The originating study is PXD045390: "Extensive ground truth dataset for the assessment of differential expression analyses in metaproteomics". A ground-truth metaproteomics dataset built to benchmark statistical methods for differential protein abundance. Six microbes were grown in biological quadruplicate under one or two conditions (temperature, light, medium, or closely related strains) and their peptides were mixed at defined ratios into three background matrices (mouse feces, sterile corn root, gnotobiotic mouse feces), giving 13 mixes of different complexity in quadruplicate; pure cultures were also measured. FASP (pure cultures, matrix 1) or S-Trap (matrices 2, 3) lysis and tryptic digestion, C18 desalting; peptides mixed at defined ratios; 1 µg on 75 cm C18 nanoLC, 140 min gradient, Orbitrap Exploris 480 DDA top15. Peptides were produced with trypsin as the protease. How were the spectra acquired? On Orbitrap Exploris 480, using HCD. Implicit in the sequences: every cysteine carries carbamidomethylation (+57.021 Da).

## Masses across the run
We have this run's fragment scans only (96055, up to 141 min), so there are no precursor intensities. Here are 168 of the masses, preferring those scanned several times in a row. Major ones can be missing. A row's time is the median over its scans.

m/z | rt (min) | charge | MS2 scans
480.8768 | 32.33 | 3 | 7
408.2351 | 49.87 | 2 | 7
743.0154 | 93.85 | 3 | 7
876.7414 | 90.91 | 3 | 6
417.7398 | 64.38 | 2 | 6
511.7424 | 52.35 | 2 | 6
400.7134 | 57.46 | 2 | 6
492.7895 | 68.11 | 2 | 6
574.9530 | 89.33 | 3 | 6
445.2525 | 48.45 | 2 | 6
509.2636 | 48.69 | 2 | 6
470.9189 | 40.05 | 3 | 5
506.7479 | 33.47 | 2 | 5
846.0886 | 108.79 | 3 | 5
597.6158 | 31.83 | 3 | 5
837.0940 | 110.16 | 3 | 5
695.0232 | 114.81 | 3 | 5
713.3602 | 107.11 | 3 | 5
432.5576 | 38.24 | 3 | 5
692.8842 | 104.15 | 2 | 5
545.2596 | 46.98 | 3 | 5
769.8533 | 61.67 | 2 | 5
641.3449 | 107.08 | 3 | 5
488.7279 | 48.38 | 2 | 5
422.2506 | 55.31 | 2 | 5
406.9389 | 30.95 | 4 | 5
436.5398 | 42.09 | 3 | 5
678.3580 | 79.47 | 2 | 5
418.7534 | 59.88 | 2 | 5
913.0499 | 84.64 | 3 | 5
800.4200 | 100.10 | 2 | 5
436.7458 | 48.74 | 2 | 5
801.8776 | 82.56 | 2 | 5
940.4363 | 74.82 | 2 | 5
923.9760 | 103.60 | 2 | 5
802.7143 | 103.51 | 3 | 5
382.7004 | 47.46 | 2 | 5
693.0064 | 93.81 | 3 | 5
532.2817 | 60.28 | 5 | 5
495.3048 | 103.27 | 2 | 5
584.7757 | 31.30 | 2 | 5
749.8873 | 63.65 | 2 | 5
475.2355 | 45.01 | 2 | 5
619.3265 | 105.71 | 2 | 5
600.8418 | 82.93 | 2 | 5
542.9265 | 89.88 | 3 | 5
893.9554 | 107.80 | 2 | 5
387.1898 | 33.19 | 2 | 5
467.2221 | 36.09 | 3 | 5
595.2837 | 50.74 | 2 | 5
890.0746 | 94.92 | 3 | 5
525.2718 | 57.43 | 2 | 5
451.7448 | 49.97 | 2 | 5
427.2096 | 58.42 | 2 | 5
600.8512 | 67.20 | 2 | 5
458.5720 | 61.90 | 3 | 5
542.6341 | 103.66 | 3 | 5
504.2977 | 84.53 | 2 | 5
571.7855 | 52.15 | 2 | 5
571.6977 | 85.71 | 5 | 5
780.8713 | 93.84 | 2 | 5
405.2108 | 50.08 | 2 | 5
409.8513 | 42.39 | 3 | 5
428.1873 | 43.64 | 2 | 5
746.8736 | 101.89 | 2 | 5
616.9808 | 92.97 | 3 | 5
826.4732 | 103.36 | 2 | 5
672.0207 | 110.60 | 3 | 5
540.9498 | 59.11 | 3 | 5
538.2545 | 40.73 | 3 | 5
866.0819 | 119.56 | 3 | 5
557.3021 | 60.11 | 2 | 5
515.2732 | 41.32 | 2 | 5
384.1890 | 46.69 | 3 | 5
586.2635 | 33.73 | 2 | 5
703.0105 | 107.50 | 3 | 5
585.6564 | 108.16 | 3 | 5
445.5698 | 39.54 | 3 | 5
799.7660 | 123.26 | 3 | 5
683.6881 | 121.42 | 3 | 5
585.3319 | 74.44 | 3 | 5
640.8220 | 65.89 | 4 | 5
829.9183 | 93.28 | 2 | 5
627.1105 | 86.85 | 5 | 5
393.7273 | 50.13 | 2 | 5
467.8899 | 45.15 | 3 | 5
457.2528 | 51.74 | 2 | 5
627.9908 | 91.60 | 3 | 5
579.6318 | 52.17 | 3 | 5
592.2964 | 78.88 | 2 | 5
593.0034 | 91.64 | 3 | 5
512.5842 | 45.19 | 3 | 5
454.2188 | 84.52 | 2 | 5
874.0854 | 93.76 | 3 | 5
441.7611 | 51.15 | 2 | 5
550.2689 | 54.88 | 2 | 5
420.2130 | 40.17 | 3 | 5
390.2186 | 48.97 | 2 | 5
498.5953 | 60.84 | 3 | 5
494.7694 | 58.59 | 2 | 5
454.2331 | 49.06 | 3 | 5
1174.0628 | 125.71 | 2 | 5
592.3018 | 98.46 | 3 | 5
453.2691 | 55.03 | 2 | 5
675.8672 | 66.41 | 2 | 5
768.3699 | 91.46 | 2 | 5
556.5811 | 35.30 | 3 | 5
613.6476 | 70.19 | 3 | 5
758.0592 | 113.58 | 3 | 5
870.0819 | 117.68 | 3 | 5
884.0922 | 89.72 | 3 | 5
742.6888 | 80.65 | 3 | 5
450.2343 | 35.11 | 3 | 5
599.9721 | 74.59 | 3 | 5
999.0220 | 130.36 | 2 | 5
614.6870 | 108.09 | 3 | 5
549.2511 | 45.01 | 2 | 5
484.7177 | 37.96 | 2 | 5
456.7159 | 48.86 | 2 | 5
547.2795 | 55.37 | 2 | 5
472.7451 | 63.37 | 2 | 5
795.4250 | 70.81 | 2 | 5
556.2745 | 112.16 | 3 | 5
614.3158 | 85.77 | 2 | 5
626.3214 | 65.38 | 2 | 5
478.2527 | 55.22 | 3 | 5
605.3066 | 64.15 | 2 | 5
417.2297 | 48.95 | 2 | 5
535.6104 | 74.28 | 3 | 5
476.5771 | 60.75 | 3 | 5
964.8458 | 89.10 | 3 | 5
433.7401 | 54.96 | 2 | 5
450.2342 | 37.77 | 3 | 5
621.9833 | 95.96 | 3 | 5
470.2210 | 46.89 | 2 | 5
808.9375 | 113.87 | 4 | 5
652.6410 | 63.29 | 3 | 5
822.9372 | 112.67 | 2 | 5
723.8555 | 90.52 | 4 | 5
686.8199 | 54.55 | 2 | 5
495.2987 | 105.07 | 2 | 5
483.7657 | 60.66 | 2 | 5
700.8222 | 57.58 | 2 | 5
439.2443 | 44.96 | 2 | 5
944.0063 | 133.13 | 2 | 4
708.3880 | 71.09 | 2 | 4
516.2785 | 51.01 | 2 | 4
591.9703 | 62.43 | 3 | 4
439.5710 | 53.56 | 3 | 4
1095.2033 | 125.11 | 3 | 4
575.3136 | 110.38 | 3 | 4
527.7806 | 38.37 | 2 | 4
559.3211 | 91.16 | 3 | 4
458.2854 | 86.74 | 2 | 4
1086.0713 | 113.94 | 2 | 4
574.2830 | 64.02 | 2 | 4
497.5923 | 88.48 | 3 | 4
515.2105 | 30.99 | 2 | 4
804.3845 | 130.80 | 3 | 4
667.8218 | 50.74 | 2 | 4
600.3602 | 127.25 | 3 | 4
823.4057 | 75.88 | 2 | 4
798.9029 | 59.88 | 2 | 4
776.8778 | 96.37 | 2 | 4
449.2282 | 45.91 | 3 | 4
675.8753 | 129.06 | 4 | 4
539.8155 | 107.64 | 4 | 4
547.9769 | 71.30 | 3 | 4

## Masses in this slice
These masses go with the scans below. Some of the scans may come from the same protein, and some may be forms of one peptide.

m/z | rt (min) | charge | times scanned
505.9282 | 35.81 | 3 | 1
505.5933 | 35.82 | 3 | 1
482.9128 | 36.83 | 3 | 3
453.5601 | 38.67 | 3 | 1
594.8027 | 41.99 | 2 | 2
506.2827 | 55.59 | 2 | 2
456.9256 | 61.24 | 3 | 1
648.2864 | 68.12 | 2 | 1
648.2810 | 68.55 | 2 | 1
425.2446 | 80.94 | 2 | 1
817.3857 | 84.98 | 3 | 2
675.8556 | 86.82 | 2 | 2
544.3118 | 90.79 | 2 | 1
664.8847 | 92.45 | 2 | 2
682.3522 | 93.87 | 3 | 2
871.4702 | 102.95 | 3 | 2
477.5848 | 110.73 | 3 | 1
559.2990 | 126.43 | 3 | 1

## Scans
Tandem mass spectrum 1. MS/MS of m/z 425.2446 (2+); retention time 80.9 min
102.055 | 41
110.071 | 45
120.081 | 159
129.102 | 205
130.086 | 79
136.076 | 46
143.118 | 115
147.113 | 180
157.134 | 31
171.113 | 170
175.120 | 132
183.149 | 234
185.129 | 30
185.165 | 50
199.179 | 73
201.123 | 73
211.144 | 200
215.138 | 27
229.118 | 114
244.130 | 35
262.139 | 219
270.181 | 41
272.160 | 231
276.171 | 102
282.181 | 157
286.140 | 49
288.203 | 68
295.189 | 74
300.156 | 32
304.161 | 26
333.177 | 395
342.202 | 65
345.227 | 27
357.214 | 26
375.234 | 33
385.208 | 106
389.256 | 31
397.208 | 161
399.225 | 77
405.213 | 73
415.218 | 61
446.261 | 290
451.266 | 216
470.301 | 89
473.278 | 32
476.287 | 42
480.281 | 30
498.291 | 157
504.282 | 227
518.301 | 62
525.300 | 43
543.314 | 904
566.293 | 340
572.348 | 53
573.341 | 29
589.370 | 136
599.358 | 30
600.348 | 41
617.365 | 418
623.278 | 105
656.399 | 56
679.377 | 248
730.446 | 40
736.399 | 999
Shortlist:
#1 LGLDYLR: confident
Source protein: Isomerase/epimerase (pRL120355, Q1M4A5, Rhizobium johnstonii)
Peak identities: y(6) = 736.40, y(4) = 566.29, y(5) = 679.38, y(3) = 451.27, b(2) = 171.11, y(1) = 175.12, a(2) = 143.12, b(4) = 399.23, y(2) = 288.20, internal GLD = 286.14, immonium Y = 136.08
Likely also present: FKEVILPLADK (3+, m/z 424.92): y(1) = 147.11, y(2) = 262.14, b(2) = 276.17, y(3) = 333.18, b(3) = 405.21, y(4) = 446.26, b(4) = 504.28, y(5) = 543.31, b(5) = 617.37, y(6) = 656.40, b(6) = 730.45

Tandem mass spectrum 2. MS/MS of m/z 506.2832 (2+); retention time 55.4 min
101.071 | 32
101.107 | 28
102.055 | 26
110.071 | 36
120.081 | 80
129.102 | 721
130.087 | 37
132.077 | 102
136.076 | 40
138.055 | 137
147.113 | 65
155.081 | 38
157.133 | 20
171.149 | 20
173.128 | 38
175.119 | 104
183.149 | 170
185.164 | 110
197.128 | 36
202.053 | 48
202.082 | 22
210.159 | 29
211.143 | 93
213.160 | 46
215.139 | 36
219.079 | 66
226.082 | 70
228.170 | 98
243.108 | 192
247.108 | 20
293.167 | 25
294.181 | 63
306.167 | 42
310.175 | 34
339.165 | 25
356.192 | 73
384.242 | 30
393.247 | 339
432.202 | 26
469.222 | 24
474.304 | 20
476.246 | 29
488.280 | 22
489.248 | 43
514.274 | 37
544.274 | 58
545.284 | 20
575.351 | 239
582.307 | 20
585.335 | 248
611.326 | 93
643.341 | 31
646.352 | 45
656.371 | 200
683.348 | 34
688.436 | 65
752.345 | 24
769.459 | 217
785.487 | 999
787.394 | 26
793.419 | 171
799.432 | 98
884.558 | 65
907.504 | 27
Shortlist:
#1 NQLAPLAER: confident
Source protein: Probable nicotinate-nucleotide adenylyltransferase (nadD, A0A8G2J3I5, Rhizobium leguminosarum)
Peak identities: y(5) = 585.34, y(7) = 769.46, y(6) = 656.37, b(2) = 243.11, y(1) = 175.12, b(3) = 356.19, b(2)-NH3 = 226.08, immonium Q = 101.07, immonium E = 102.06, y(5)^2+ = 293.17, b(3)-NH3 = 339.17, y(4) = 488.28
Likely also present: KVPITVLSR (2+, m/z 506.83): b(2) = 228.17, y(4) = 474.30, y(5) = 575.35, y(6) = 688.44, y(7) = 785.49, y(8) = 884.56

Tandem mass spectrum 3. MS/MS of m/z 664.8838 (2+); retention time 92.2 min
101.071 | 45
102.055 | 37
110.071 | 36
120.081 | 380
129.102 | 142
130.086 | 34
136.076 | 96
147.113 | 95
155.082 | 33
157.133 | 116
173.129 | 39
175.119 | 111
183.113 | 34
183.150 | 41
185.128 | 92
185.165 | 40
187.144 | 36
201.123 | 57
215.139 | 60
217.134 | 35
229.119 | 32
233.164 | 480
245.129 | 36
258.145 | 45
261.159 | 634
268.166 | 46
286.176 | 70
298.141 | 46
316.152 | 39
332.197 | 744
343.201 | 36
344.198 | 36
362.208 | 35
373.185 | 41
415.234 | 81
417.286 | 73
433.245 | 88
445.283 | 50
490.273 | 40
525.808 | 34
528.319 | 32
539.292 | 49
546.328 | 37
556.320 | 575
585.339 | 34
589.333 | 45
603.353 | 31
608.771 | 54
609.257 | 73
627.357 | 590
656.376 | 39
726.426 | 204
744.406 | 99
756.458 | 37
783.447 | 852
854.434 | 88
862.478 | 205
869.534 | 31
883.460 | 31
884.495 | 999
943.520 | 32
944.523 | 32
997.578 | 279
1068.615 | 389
Shortlist:
#1 FLALTGVAPGQVR: probable
Source protein: DUF3572 family protein (RL1728, Q1MII7, Rhizobium johnstonii)
Peak identities: y(9) = 884.50, y(8) = 783.45, b(3) = 332.20, b(2) = 261.16, y(6) = 627.36, y(5) = 556.32, a(2) = 233.16, y(11) = 1068.62, immonium F = 120.08, y(10) = 997.58, y(7) = 726.43, internal LA-CO = 157.13, y(1) = 175.12, internal LA = 185.13, a(4) = 417.29, internal ALT = 286.18, internal LT = 215.14, b(4) = 445.28, y(5)-NH3 = 539.29, internal VAP = 268.17, immonium Q = 101.07, internal TGV = 258.15, p-NH3^2+ = 656.38, b(5) = 546.33, internal LT-CO = 187.14, y(11)-H2O^2+ = 525.81, b(6)-H2O = 585.34, internal PG = 155.08, b(5)-H2O = 528.32, b(6) = 603.35

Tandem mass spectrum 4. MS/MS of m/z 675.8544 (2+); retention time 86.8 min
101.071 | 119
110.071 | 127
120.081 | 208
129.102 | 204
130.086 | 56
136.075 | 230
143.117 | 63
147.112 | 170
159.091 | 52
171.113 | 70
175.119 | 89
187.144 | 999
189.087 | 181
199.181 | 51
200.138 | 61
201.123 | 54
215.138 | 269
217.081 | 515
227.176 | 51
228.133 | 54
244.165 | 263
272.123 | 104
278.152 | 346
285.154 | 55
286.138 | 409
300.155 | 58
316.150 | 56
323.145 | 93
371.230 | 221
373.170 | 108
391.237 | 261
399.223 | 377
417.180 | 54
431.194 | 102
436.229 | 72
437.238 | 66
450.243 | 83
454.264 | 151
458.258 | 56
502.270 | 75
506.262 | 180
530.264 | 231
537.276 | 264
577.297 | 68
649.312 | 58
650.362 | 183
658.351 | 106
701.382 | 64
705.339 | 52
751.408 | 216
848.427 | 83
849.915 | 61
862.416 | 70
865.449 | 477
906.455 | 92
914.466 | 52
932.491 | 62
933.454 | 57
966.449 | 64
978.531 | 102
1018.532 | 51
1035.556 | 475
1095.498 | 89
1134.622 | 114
Shortlist:
#1 SEVGLNTISFAGR: confident
Source protein: DUF1465 family protein (A4A59_019145, A0ACD5F1N9, Rhizobium leguminosarum)
Peak identities: b(2) = 217.08, y(8) = 865.45, y(10) = 1035.56, internal EVG = 286.14, internal EVGL = 399.22, y(5) = 537.28, y(7) = 751.41, immonium F = 120.08, y(6) = 650.36, a(2) = 189.09, y(11) = 1134.62, b(4) = 373.17, y(9) = 978.53, y(1) = 175.12, y(4) = 450.24, y(8)-NH3 = 848.43, b(3) = 316.15, internal GLN = 285.15, y(10)-NH3 = 1018.53

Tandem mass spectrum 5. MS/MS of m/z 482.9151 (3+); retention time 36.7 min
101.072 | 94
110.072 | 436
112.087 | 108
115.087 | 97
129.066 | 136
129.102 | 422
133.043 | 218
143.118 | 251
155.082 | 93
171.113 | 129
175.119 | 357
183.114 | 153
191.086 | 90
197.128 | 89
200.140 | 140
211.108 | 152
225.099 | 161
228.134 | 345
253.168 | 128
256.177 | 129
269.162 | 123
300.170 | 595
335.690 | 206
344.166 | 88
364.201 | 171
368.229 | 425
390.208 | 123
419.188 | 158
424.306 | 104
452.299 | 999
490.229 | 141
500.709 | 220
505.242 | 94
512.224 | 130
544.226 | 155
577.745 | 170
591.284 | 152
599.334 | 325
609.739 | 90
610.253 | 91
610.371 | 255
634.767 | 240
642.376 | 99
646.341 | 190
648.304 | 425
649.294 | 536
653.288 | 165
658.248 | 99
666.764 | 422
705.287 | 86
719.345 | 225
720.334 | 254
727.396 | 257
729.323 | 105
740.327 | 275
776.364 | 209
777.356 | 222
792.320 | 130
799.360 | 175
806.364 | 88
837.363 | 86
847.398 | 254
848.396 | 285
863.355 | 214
Shortlist:
#1 RVPVM(ox)AGAGSNNTR as its M+1 isotope: probable
Source protein: 4-hydroxy-tetrahydrodipicolinate synthase (mosA, Q1MJ63, Rhizobium johnstonii)
Peak identities: b(4) = 452.30, b(5)^2+ = 300.17, y(6) = 648.30, y(1) = 175.12, b(5) = 599.33, y(9) M+1 = 848.40, b(7) = 727.40, y(9) = 847.40, y(7) = 719.35, y(8) = 776.36, b(6)^2+ = 335.69, b(7)^2+ = 364.20, y(5) = 591.28, b(2) = 256.18, y(3) = 390.21, immonium R-NH3 = 112.09, a(4) = 424.31, internal PVM(ox) = 344.17

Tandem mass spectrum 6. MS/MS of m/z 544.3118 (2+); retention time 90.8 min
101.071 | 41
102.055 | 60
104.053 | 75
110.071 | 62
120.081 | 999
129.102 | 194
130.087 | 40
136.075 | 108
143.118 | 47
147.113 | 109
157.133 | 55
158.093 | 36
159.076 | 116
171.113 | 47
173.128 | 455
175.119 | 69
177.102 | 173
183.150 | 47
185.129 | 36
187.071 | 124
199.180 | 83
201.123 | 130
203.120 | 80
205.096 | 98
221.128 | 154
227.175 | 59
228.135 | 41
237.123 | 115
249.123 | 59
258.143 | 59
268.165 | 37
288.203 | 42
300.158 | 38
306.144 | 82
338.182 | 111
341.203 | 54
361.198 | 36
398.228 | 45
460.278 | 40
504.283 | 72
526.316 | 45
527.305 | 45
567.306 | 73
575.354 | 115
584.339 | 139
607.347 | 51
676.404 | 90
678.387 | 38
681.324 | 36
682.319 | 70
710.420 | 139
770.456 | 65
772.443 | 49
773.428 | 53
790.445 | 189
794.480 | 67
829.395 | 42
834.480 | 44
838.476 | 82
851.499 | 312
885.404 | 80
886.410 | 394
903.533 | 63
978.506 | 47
Shortlist:
#1 KVENLPLGFA: probable
Source protein: Uncharacterized protein (RL2414, Q1MGL5, Rhizobium johnstonii)
Peak identities: immonium F = 120.08, b(8) = 851.50, b(5) = 584.34, y(2) = 237.12, b(5)-NH3 = 567.31, y(5) = 504.28, b(7) = 794.48, immonium E = 102.06, b(6)^2+ = 341.20, b(8)-NH3 = 834.48, internal PLG = 268.17
Likely also present: DALNTPAFLK (2+, m/z 545.30): y(1) = 147.11, b(2) = 187.07, b(3) = 300.16, y(5) = 575.35, y(6) = 676.40, y(7) = 790.45, y(8) = 903.53

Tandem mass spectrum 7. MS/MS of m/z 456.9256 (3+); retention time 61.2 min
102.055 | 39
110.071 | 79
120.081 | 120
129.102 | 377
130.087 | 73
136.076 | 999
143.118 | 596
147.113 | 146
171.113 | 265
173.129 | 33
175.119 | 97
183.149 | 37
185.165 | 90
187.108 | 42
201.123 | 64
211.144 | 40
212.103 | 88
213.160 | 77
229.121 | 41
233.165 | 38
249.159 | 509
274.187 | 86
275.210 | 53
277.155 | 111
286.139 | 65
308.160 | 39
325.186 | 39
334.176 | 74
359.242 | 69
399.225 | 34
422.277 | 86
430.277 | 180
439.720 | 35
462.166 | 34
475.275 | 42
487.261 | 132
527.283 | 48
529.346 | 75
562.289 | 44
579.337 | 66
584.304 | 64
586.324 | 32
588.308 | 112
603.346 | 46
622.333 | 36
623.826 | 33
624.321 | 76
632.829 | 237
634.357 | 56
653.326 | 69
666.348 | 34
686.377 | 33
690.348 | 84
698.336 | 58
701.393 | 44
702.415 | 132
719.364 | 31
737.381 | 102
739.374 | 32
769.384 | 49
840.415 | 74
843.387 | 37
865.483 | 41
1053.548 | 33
Shortlist:
#1 TPDRVEAAVALAR: probable
Source protein: Isomerase/epimerase (pRL120355, Q1M4A5, Rhizobium johnstonii)
Peak identities: a(2) = 171.11, y(4) = 430.28, y(1) = 175.12, y(5) = 529.35, b(8) = 840.42, y(3) = 359.24, a(3) = 286.14, b(6) = 698.34, y(12)^2+ = 634.36, b(7) = 769.38, immonium E = 102.06
Likely also present: YLGLDPNSTKAEDFKK (4+, m/z 457.24): y(1) = 147.11, y(2) = 275.21, b(2) = 277.16, b(3) = 334.18, y(3) = 422.28, b(5) = 562.29, y(5) = 666.35, y(6) = 737.38

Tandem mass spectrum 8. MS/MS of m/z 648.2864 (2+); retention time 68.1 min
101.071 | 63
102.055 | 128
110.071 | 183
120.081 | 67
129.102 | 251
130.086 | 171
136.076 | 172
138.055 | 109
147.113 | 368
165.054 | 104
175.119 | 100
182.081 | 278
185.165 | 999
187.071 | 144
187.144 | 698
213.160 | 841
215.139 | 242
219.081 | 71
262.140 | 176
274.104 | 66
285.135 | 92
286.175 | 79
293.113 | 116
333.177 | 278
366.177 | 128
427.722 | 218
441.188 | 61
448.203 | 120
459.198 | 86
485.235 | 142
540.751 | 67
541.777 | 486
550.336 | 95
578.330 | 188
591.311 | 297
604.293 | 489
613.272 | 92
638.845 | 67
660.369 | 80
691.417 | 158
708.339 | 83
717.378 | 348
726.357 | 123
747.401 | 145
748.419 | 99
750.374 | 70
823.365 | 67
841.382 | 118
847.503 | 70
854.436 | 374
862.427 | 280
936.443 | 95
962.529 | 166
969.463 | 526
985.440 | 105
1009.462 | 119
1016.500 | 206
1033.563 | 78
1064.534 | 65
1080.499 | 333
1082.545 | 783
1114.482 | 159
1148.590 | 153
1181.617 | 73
Shortlist:
#1 HFSSPGLDSGEY: probable
Source protein: DUF3572 family protein (RL1728, Q1MII7, Rhizobium johnstonii)
Peak identities: y(1) = 182.08, immonium H = 110.07, immonium Y = 136.08, b(11) = 1114.48, immonium E = 102.06, b(7) = 726.36, b(8) = 841.38, y(2)-H2O = 293.11, b(10) = 985.44, b(6) = 613.27, b(2) = 285.14, b(4) = 459.20, b(7)-H2O = 708.34, b(8)-H2O = 823.37, immonium F = 120.08, b(4)-H2O = 441.19
Likely also present: IVIDHLGVDADK (2+, m/z 647.85): y(1) = 147.11, b(2) = 213.16, y(2) = 262.14, y(3) = 333.18, y(4) = 448.20, b(5) = 578.33, y(6) = 604.29, b(6) = 691.42, y(7) = 717.38, b(8) = 847.50, y(8) = 854.44, b(9) = 962.53, y(9) = 969.46, b(10) = 1033.56, y(10) = 1082.55, b(11) = 1148.59, y(11) = 1181.62

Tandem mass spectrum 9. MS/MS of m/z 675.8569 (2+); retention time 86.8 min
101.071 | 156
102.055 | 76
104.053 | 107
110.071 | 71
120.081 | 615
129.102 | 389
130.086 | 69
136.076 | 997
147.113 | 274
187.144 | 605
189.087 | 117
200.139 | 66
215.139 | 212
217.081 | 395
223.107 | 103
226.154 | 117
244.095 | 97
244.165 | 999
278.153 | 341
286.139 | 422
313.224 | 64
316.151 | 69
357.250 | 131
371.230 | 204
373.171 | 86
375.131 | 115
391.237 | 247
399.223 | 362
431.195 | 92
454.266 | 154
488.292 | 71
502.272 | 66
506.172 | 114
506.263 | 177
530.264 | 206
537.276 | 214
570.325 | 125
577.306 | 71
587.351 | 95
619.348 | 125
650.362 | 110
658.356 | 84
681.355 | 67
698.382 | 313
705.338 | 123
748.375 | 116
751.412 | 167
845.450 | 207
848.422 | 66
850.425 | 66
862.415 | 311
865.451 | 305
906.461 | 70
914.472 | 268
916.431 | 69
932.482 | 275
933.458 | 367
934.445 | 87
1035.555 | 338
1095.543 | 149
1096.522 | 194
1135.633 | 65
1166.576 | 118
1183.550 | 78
The same precursor as scan 4 and at about the same time. Shared peaks include scan 4's b(2), b(3), b(4), y(5), y(6), y(7), y(8) and y(10).
Shortlist:
#1 SEVGLNTISFAGR: confident
Source protein: DUF1465 family protein (A4A59_019145, A0ACD5F1N9, Rhizobium leguminosarum)
Peak identities: immonium F = 120.08, b(2) = 217.08, y(10) = 1035.56, y(8) = 865.45, y(5) = 537.28, y(7) = 751.41, a(2) = 189.09, y(6) = 650.36, b(4) = 373.17, immonium E = 102.06, b(3) = 316.15, y(8)-NH3 = 848.42
Likely also present: KALQEQFSYANEMMIPK (3+, m/z 676.67): y(1) = 147.11, b(2) = 200.14, y(2) = 244.17, b(3) = 313.22, y(3) = 357.25, y(4) = 488.29, b(5) = 570.33, b(6) = 698.38, y(6) = 748.38, b(7) = 845.45, y(7) = 862.42, b(8) = 932.48, y(8) = 933.46, b(9) = 1095.54, y(9) = 1096.52, b(10) = 1166.58, y(10) = 1183.55

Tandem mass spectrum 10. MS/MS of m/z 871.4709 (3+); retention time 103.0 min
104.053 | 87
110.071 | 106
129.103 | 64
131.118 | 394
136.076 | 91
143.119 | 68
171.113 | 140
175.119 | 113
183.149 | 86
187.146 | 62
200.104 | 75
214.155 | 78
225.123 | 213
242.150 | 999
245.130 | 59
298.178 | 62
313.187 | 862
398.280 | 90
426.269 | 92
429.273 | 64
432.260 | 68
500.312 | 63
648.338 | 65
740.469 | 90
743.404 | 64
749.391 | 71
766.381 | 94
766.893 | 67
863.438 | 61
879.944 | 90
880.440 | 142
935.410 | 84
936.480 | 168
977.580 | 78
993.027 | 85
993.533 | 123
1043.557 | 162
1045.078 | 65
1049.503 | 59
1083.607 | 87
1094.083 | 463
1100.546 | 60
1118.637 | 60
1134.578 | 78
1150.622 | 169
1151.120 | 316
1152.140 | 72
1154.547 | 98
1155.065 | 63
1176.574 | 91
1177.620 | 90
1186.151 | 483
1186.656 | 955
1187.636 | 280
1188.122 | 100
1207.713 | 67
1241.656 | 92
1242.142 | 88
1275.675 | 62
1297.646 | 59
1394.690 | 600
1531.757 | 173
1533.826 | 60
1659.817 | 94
Shortlist:
#1 IQAITTLLVQHPYSGQLTSESGLR: confident
Source protein: Stabilisation protein (pRL70123, Q1M9Q9, Rhizobium johnstonii)
Peak identities: b(2) = 242.15, y(22)^2+ M+1 = 1186.66, b(3) = 313.19, y(13) = 1394.69, y(22)^2+ = 1186.15, y(20)^2+ = 1094.08, y(21)^2+ M+1 = 1151.12, b(2)-NH3 = 225.12, y(14) = 1531.76, y(21)^2+ = 1150.62, y(17)^2+ = 936.48, y(19)^2+ = 1043.56, y(16)^2+ M+1 = 880.44, internal GL = 171.11, y(18)^2+ M+1 = 993.53, y(1) = 175.12, immonium H = 110.07, y(14)^2+ = 766.38, y(15) = 1659.82, y(23)-NH3^2+ = 1241.66, b(4) = 426.27, immonium Y = 136.08, a(4) = 398.28, y(22)-NH3^2+ = 1177.62, y(16)^2+ = 879.94, y(18)^2+ = 993.03, y(11) = 1134.58, a(2) = 214.16, internal QA = 200.10, y(7) = 749.39, internal GL-CO = 143.12, y(4) = 432.26, y(6) = 648.34, internal ITTL = 429.27, y(12) = 1297.65

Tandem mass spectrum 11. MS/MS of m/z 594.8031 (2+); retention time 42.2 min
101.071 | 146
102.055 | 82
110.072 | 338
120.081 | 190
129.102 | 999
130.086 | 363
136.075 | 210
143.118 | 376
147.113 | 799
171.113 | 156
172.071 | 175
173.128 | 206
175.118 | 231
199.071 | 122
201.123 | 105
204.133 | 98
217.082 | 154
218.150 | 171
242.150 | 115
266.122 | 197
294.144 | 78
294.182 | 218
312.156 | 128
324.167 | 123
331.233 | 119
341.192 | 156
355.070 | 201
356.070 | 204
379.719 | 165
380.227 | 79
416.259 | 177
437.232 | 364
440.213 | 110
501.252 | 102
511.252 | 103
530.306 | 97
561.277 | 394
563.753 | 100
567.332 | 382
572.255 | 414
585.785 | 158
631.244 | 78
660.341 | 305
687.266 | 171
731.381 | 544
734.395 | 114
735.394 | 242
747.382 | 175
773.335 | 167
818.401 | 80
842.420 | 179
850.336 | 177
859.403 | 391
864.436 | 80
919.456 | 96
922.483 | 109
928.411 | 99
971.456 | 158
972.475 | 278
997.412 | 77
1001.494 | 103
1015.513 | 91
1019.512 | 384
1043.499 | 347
Shortlist:
#1 ESLQAVGYHGK: confident
Source protein: Isomerase/epimerase (pRL120355, Q1M4A5, Rhizobium johnstonii)
Peak identities: y(1)-H2O = 129.10, y(1) = 147.11, y(7) = 731.38, y(5) = 561.28, y(1)-NH3 = 130.09, immonium H = 110.07, y(6) = 660.34, immonium Y = 136.08, y(8)-NH3 = 842.42, y(3) = 341.19, b(2) = 217.08, immonium Q = 101.07, b(3)-H2O = 312.16, y(3)-NH3 = 324.17, b(2)-H2O = 199.07, b(4)-H2O = 440.21, b(5)-H2O = 511.25, y(2) = 204.13, a(1) = 102.06

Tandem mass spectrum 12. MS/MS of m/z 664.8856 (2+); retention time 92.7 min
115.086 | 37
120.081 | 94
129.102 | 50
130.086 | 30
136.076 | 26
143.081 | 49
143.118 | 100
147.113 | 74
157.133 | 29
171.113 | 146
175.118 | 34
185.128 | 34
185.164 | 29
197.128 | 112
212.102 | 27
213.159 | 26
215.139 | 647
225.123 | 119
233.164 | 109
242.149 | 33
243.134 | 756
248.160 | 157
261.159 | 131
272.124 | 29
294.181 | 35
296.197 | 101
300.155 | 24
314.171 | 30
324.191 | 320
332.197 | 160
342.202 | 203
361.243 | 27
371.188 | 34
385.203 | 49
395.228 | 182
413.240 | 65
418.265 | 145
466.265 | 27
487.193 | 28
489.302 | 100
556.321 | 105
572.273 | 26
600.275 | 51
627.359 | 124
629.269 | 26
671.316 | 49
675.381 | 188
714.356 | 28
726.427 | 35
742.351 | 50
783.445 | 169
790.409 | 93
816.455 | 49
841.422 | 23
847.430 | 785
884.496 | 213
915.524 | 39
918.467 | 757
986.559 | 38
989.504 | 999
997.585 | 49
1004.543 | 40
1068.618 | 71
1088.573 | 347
The same precursor as scan 3 and at about the same time. The peaks in common include scan 3's y(1), y(5), y(6), y(7), y(8), y(9), y(10) and y(11).
Shortlist:
#1 FLALTGVAPGQVR: probable
Source protein: DUF3572 family protein (RL1728, Q1MII7, Rhizobium johnstonii)
Peak identities: y(9) = 884.50, y(8) = 783.45, b(3) = 332.20, b(2) = 261.16, y(6) = 627.36, a(2) = 233.16, y(5) = 556.32, immonium F = 120.08, y(11) = 1068.62, y(10) = 997.59, y(7) = 726.43, y(1) = 175.12
Likely also present: ELVAAGDWAGITK (2+, m/z 665.85): y(1) = 147.11, b(2) = 243.13, y(2) = 248.16, b(3) = 342.20, y(3) = 361.24, b(4) = 413.24, y(4) = 418.27, y(5) = 489.30, y(6) = 675.38, y(7) = 790.41, y(8) = 847.43, y(9) = 918.47, y(10) = 989.50, y(11) = 1088.57

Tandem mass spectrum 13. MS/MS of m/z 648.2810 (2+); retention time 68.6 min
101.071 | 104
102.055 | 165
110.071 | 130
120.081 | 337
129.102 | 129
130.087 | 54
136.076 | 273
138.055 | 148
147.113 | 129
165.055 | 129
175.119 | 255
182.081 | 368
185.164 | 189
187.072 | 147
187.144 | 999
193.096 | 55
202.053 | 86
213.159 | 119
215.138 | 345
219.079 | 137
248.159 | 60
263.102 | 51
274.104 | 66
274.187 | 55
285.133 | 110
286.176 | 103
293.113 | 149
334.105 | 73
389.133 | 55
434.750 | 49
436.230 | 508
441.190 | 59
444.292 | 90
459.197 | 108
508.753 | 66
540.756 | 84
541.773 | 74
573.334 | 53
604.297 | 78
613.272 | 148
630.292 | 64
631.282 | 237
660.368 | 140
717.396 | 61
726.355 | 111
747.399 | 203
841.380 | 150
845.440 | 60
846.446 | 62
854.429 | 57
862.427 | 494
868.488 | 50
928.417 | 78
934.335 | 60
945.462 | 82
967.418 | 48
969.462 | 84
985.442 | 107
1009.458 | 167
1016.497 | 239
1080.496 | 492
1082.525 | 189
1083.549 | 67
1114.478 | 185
Same precursor as scan 8 and at about the same time. Recurring here: that scan's b(2), b(4), b(6), b(7), b(8), b(10), b(11) and y(1).
Shortlist:
#1 HFSSPGLDSGEY: confident
Source protein: DUF3572 family protein (RL1728, Q1MII7, Rhizobium johnstonii)
Peak identities: y(1) = 182.08, immonium F = 120.08, immonium Y = 136.08, b(11) = 1114.48, immonium E = 102.06, b(8) = 841.38, y(2)-H2O = 293.11, b(6) = 613.27, immonium H = 110.07, b(7) = 726.36, b(2) = 285.13, b(4) = 459.20, b(10) = 985.44, b(9) = 928.42, internal SGE = 274.10, b(4)-H2O = 441.19, internal DSGE = 389.13, b(10)-H2O = 967.42

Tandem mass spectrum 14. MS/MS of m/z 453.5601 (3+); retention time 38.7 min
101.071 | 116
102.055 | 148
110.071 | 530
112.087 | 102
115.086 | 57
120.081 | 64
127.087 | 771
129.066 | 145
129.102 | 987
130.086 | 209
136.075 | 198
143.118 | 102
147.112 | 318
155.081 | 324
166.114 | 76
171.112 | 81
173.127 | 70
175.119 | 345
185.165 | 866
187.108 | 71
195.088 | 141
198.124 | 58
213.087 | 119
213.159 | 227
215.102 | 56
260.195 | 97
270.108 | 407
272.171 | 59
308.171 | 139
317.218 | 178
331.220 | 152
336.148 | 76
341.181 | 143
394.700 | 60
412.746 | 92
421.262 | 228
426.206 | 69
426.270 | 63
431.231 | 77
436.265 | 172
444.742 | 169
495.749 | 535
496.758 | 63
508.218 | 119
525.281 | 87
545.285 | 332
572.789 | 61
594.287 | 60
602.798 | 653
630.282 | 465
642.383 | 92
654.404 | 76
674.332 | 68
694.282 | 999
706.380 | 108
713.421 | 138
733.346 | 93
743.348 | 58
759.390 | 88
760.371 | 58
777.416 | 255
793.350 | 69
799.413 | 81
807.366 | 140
Shortlist:
#1 GPDVTTENVDRR: confident
Source protein: Probable nicotinate-nucleotide adenylyltransferase (nadD, A0A8G2J3I5, Rhizobium leguminosarum)
Peak identities: a(2) = 127.09, y(10)^2+ = 602.80, y(8)^2+ = 495.75, b(3) = 270.11, y(1) = 175.12, y(9)^2+ = 545.29, b(2) = 155.08, y(2) = 331.22, immonium E = 102.06, immonium R-NH3 = 112.09, y(2)^2+ = 166.11, y(6)^2+ = 394.70, y(10)-NH3^2+ = 594.29

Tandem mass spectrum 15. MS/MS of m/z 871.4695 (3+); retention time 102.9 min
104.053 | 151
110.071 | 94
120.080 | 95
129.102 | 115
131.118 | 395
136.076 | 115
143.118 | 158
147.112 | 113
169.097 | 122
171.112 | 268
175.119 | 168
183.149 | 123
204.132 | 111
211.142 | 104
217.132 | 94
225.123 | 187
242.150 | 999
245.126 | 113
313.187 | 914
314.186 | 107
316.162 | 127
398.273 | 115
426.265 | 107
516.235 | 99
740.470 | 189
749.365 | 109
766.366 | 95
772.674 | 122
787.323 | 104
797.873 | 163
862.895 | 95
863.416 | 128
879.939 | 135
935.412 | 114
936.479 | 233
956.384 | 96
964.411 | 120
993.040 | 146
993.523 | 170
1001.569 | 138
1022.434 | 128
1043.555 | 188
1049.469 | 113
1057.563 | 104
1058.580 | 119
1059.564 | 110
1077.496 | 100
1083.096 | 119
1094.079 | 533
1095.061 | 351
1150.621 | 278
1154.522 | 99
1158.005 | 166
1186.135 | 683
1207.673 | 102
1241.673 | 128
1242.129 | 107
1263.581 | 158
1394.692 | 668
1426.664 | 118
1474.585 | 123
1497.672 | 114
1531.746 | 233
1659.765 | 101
The same precursor as scan 10 and at about the same time. Shared peaks include that scan's y(14)^2+, y(16)^2+, y(17)^2+, y(18)^2+, y(19)^2+, y(20)^2+, y(21)^2+ and y(22)^2+.
Shortlist:
#1 IQAITTLLVQHPYSGQLTSESGLR: probable
Source protein: Stabilisation protein (pRL70123, Q1M9Q9, Rhizobium johnstonii)
Peak identities: b(2) = 242.15, b(3) = 313.19, y(22)^2+ = 1186.14, y(13) = 1394.69, y(20)^2+ = 1094.08, y(21)^2+ = 1150.62, internal GL = 171.11, y(14) = 1531.75, y(17)^2+ = 936.48, y(19)^2+ = 1043.56, b(2)-NH3 = 225.12, y(1) = 175.12, internal GL-CO = 143.12, y(18)^2+ = 993.04, y(16)^2+ = 879.94, y(23)-NH3^2+ = 1241.67, immonium Y = 136.08, a(4) = 398.27, y(7) = 749.37, b(4) = 426.27, y(14)^2+ = 766.37, immonium H = 110.07

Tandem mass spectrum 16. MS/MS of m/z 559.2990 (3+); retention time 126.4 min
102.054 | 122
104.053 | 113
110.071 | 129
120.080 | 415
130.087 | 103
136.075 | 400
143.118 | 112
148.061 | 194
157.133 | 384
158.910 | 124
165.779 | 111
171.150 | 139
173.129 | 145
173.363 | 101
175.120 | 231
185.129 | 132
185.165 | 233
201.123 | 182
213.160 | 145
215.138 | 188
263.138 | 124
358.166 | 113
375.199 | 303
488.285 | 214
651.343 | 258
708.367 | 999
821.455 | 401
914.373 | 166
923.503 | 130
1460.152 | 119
Shortlist:
#1 ALAELDEILGYIAER: confident
Source protein: Stabilisation protein (pRL70123, Q1M9Q9, Rhizobium johnstonii)
Peak identities: y(6) = 708.37, y(7) = 821.46, immonium Y = 136.08, a(2) = 157.13, y(3) = 375.20, y(5) = 651.34, y(1) = 175.12, y(4) = 488.29, b(2) = 185.13, immonium E = 102.05

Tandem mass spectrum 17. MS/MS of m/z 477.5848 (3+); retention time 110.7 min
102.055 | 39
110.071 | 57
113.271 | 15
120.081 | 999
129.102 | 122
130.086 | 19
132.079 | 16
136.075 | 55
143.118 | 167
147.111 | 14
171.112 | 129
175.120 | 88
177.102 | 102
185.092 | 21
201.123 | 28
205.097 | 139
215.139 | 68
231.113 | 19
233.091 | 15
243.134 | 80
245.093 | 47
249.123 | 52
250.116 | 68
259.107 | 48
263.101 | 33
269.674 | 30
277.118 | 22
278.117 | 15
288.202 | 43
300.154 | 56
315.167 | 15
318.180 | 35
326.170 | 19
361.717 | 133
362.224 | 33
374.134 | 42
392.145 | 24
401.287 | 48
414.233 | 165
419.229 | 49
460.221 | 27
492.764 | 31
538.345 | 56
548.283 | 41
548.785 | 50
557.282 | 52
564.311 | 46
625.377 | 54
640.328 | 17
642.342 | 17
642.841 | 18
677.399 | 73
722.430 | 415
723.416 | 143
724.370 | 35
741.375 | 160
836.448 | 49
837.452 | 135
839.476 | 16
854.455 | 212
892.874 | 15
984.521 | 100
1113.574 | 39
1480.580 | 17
Shortlist:
#1 FGLEFDPSHLIR: confident
Source protein: Isomerase/epimerase (pRL120355, Q1M4A5, Rhizobium johnstonii)
Peak identities: immonium F = 120.08, y(6) = 722.43, internal GL-CO = 143.12, b(2) = 205.10, y(7) = 837.45, y(6)^2+ = 361.72, internal GL = 171.11, a(2) = 177.10, y(8) = 984.52, y(1) = 175.12, internal LE = 243.13, internal LE-CO = 215.14, immonium H = 110.07, y(4) = 538.35, internal GLE = 300.15, y(5) = 625.38, y(9)^2+ = 557.28, internal EF-CO = 249.12, y(9)-H2O^2+ M+1 = 548.79, y(7)^2+ = 419.23, internal EF-H2O = 259.11, y(3) = 401.29, y(2) = 288.20, internal EFD-H2O = 374.13, y(9)-H2O^2+ = 548.28, immonium E = 102.06, y(9) = 1113.57, b(3) = 318.18, internal FD = 263.10, y(8)^2+ = 492.76, y(4)^2+ = 269.67, internal EFD = 392.15, internal EF = 277.12, internal PS = 185.09, y(11)^2+ M+1 = 642.84, y(11)^2+ = 642.34

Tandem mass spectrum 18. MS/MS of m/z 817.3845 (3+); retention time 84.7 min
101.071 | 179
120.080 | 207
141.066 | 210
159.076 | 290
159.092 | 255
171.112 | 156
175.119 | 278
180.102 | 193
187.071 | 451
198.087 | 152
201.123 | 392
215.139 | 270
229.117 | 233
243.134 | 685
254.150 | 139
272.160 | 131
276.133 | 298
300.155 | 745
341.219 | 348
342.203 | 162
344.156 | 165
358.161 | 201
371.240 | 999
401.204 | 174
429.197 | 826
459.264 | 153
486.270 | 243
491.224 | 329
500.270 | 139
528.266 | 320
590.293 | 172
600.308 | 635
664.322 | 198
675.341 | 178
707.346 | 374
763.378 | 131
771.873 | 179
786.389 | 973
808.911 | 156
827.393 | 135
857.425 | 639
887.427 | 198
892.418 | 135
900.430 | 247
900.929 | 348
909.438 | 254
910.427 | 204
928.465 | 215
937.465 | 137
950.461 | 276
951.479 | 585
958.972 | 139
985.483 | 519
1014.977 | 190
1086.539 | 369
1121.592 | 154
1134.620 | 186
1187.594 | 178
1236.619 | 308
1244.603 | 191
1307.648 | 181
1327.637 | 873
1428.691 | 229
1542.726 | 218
Shortlist: no peptide assigned

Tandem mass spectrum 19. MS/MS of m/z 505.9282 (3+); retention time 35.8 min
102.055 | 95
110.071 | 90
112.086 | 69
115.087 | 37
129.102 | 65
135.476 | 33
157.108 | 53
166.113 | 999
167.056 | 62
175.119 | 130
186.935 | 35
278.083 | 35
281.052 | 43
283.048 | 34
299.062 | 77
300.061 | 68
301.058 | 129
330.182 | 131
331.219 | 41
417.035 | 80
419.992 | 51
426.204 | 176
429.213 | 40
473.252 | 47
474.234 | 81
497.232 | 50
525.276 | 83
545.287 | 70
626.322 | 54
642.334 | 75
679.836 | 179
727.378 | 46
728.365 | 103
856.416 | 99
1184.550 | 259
Shortlist:
#1 RGPDVTTENVDRR as its M+1 isotope: confident
Source protein: Probable nicotinate-nucleotide adenylyltransferase (nadD, A0A8G2J3I5, Rhizobium leguminosarum)
Peak identities: y(2)^2+ = 166.11, b(11) = 1184.55, y(12)^2+ = 679.84, b(4) = 426.20, y(5)^2+ = 330.18, y(1) = 175.12, b(8) = 856.42, immonium E = 102.06, b(5) = 525.28, y(5)-NH3 = 642.33, y(9)^2+ = 545.29, immonium R-NH3 = 112.09, b(6) = 626.32, y(1)-H2O = 157.11, b(7) = 727.38, y(2) = 331.22

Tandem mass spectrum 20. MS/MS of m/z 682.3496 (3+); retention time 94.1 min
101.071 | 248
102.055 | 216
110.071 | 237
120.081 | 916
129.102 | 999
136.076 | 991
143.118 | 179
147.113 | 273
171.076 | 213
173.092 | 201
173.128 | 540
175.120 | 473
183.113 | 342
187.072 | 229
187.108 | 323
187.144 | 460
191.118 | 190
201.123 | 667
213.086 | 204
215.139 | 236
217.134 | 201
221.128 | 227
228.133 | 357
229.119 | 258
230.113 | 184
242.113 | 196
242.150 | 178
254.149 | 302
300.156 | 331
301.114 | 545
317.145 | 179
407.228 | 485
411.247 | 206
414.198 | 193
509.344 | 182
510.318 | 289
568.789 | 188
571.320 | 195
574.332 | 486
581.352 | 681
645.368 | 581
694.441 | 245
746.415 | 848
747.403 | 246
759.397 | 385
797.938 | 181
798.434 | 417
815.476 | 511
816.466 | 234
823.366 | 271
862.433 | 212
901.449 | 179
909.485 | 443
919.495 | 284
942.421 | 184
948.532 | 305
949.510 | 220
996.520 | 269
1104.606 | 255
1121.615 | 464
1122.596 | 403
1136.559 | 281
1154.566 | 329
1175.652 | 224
Shortlist:
#1 VTAFEQTLGTSYTANTLAR as its M+1 isotope: probable
Source protein: Probable nicotinate-nucleotide adenylyltransferase (nadD, A0A8G2J3I5, Rhizobium leguminosarum)
Peak identities: immonium Y = 136.08, immonium F = 120.08, y(7) = 746.42, b(2) = 201.12, y(6) = 645.37, a(2) = 173.13, y(5) = 574.33, y(1) = 175.12, y(8) = 909.49, b(2)-H2O = 183.11, y(11) = 1154.57, b(3)-H2O = 254.15, y(11)-H2O = 1136.56, y(9) = 996.52, immonium Q = 101.07, immonium E = 102.06, y(11)-H2O^2+ = 568.79

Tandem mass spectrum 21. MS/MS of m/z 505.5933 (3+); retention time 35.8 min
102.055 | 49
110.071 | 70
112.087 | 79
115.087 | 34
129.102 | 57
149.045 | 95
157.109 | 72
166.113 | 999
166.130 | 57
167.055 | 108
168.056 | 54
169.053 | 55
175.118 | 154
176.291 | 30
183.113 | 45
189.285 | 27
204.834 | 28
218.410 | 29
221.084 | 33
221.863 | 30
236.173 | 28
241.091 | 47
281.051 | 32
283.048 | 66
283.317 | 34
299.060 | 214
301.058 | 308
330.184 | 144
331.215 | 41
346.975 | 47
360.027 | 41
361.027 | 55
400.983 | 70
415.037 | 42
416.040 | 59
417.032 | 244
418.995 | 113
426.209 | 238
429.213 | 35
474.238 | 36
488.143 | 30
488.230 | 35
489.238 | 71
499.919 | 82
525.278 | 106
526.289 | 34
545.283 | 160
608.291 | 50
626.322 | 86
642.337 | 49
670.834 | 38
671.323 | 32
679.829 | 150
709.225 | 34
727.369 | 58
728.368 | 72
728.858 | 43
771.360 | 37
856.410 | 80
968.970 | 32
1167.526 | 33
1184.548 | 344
Against scan 14, this peptide measures about 156.10 Da heavier. The peaks in common include that scan's y(1), y(2), y(2)^2+ and y(9)^2+. Moved by the same mass: that scan's b(3) to 426.21 (b(4) here).
Shortlist:
#1 RGPDVTTENVDRR: confident
Source protein: Probable nicotinate-nucleotide adenylyltransferase (nadD, A0A8G2J3I5, Rhizobium leguminosarum)
Peak identities: y(2)^2+ = 166.11, b(11) = 1184.55, b(4) = 426.21, y(9)^2+ = 545.28, y(1) = 175.12, y(12)^2+ = 679.83, y(5)^2+ = 330.18, b(5) = 525.28, b(6) = 626.32, p-NH3^3+ = 499.92, b(8) = 856.41, immonium R-NH3 = 112.09, y(1)-H2O = 157.11, b(7) = 727.37, y(5)-NH3 = 642.34, immonium E = 102.06, y(2) = 331.22, b(12)^2+ = 670.83, y(6)-NH3 = 771.36, y(3)-NH3 = 429.21, b(11)-NH3 = 1167.53, y(12)-NH3^2+ = 671.32

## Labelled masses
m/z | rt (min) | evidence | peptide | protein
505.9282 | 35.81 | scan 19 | RGPDVTTENVDRR as its M+1 isotope | nadD
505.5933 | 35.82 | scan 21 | RGPDVTTENVDRR | nadD
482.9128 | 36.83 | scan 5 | RVPVM(ox)AGAGSNNTR as its M+1 isotope | mosA
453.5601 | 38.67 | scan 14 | GPDVTTENVDRR | nadD
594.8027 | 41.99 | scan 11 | ESLQAVGYHGK | Isomerase/epimerase (Q1M4A5)
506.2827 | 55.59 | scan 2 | NQLAPLAER | nadD
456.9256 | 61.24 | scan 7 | TPDRVEAAVALAR | Isomerase/epimerase (Q1M4A5)
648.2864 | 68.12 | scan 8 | HFSSPGLDSGEY | DUF3572 family protein (Q1MII7)
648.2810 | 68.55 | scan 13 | HFSSPGLDSGEY | DUF3572 family protein (Q1MII7)
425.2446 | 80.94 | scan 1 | LGLDYLR | Isomerase/epimerase (Q1M4A5)
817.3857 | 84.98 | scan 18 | unassigned | -
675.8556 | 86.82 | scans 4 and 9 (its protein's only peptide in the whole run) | SEVGLNTISFAGR | DUF1465 family protein (A0ACD5F1N9) (rests on one peptide)
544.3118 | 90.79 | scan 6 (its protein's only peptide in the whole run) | KVENLPLGFA | Uncharacterized protein (Q1MGL5) (rests on one peptide)
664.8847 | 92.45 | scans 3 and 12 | FLALTGVAPGQVR | DUF3572 family protein (Q1MII7)
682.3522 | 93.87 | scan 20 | VTAFEQTLGTSYTANTLAR as its M+1 isotope | nadD
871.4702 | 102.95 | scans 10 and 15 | IQAITTLLVQHPYSGQLTSESGLR | Stabilisation protein (Q1M9Q9)
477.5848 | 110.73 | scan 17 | FGLEFDPSHLIR | Isomerase/epimerase (Q1M4A5)
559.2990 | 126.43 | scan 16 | ALAELDEILGYIAER | Stabilisation protein (Q1M9Q9)

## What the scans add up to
- Scans 1, 7, 11 and 17: 4 peptides of Isomerase/epimerase (pRL120355, Q1M4A5, Rhizobium johnstonii). These scans cover residues 63-75, 189-200, 229-239 and 295-301 of its 307 residues.
- Scans 2, 14, 19, 20 and 21: 4 peptides of Probable nicotinate-nucleotide adenylyltransferase (nadD, A0A8G2J3I5, Rhizobium leguminosarum). These scans cover residues 6-18, 75-83 and 98-116 of its 220 residues.
- Scans 3, 8, 12 and 13: 2 peptides of DUF3572 family protein (RL1728, Q1MII7, Rhizobium johnstonii). These scans cover residues 36-48 and 91-102 of its 102 residues.
- Scans 10, 15 and 16: 2 peptides of Stabilisation protein (pRL70123, Q1M9Q9, Rhizobium johnstonii). These scans cover residues 15-29 and 41-64 of its 101 residues.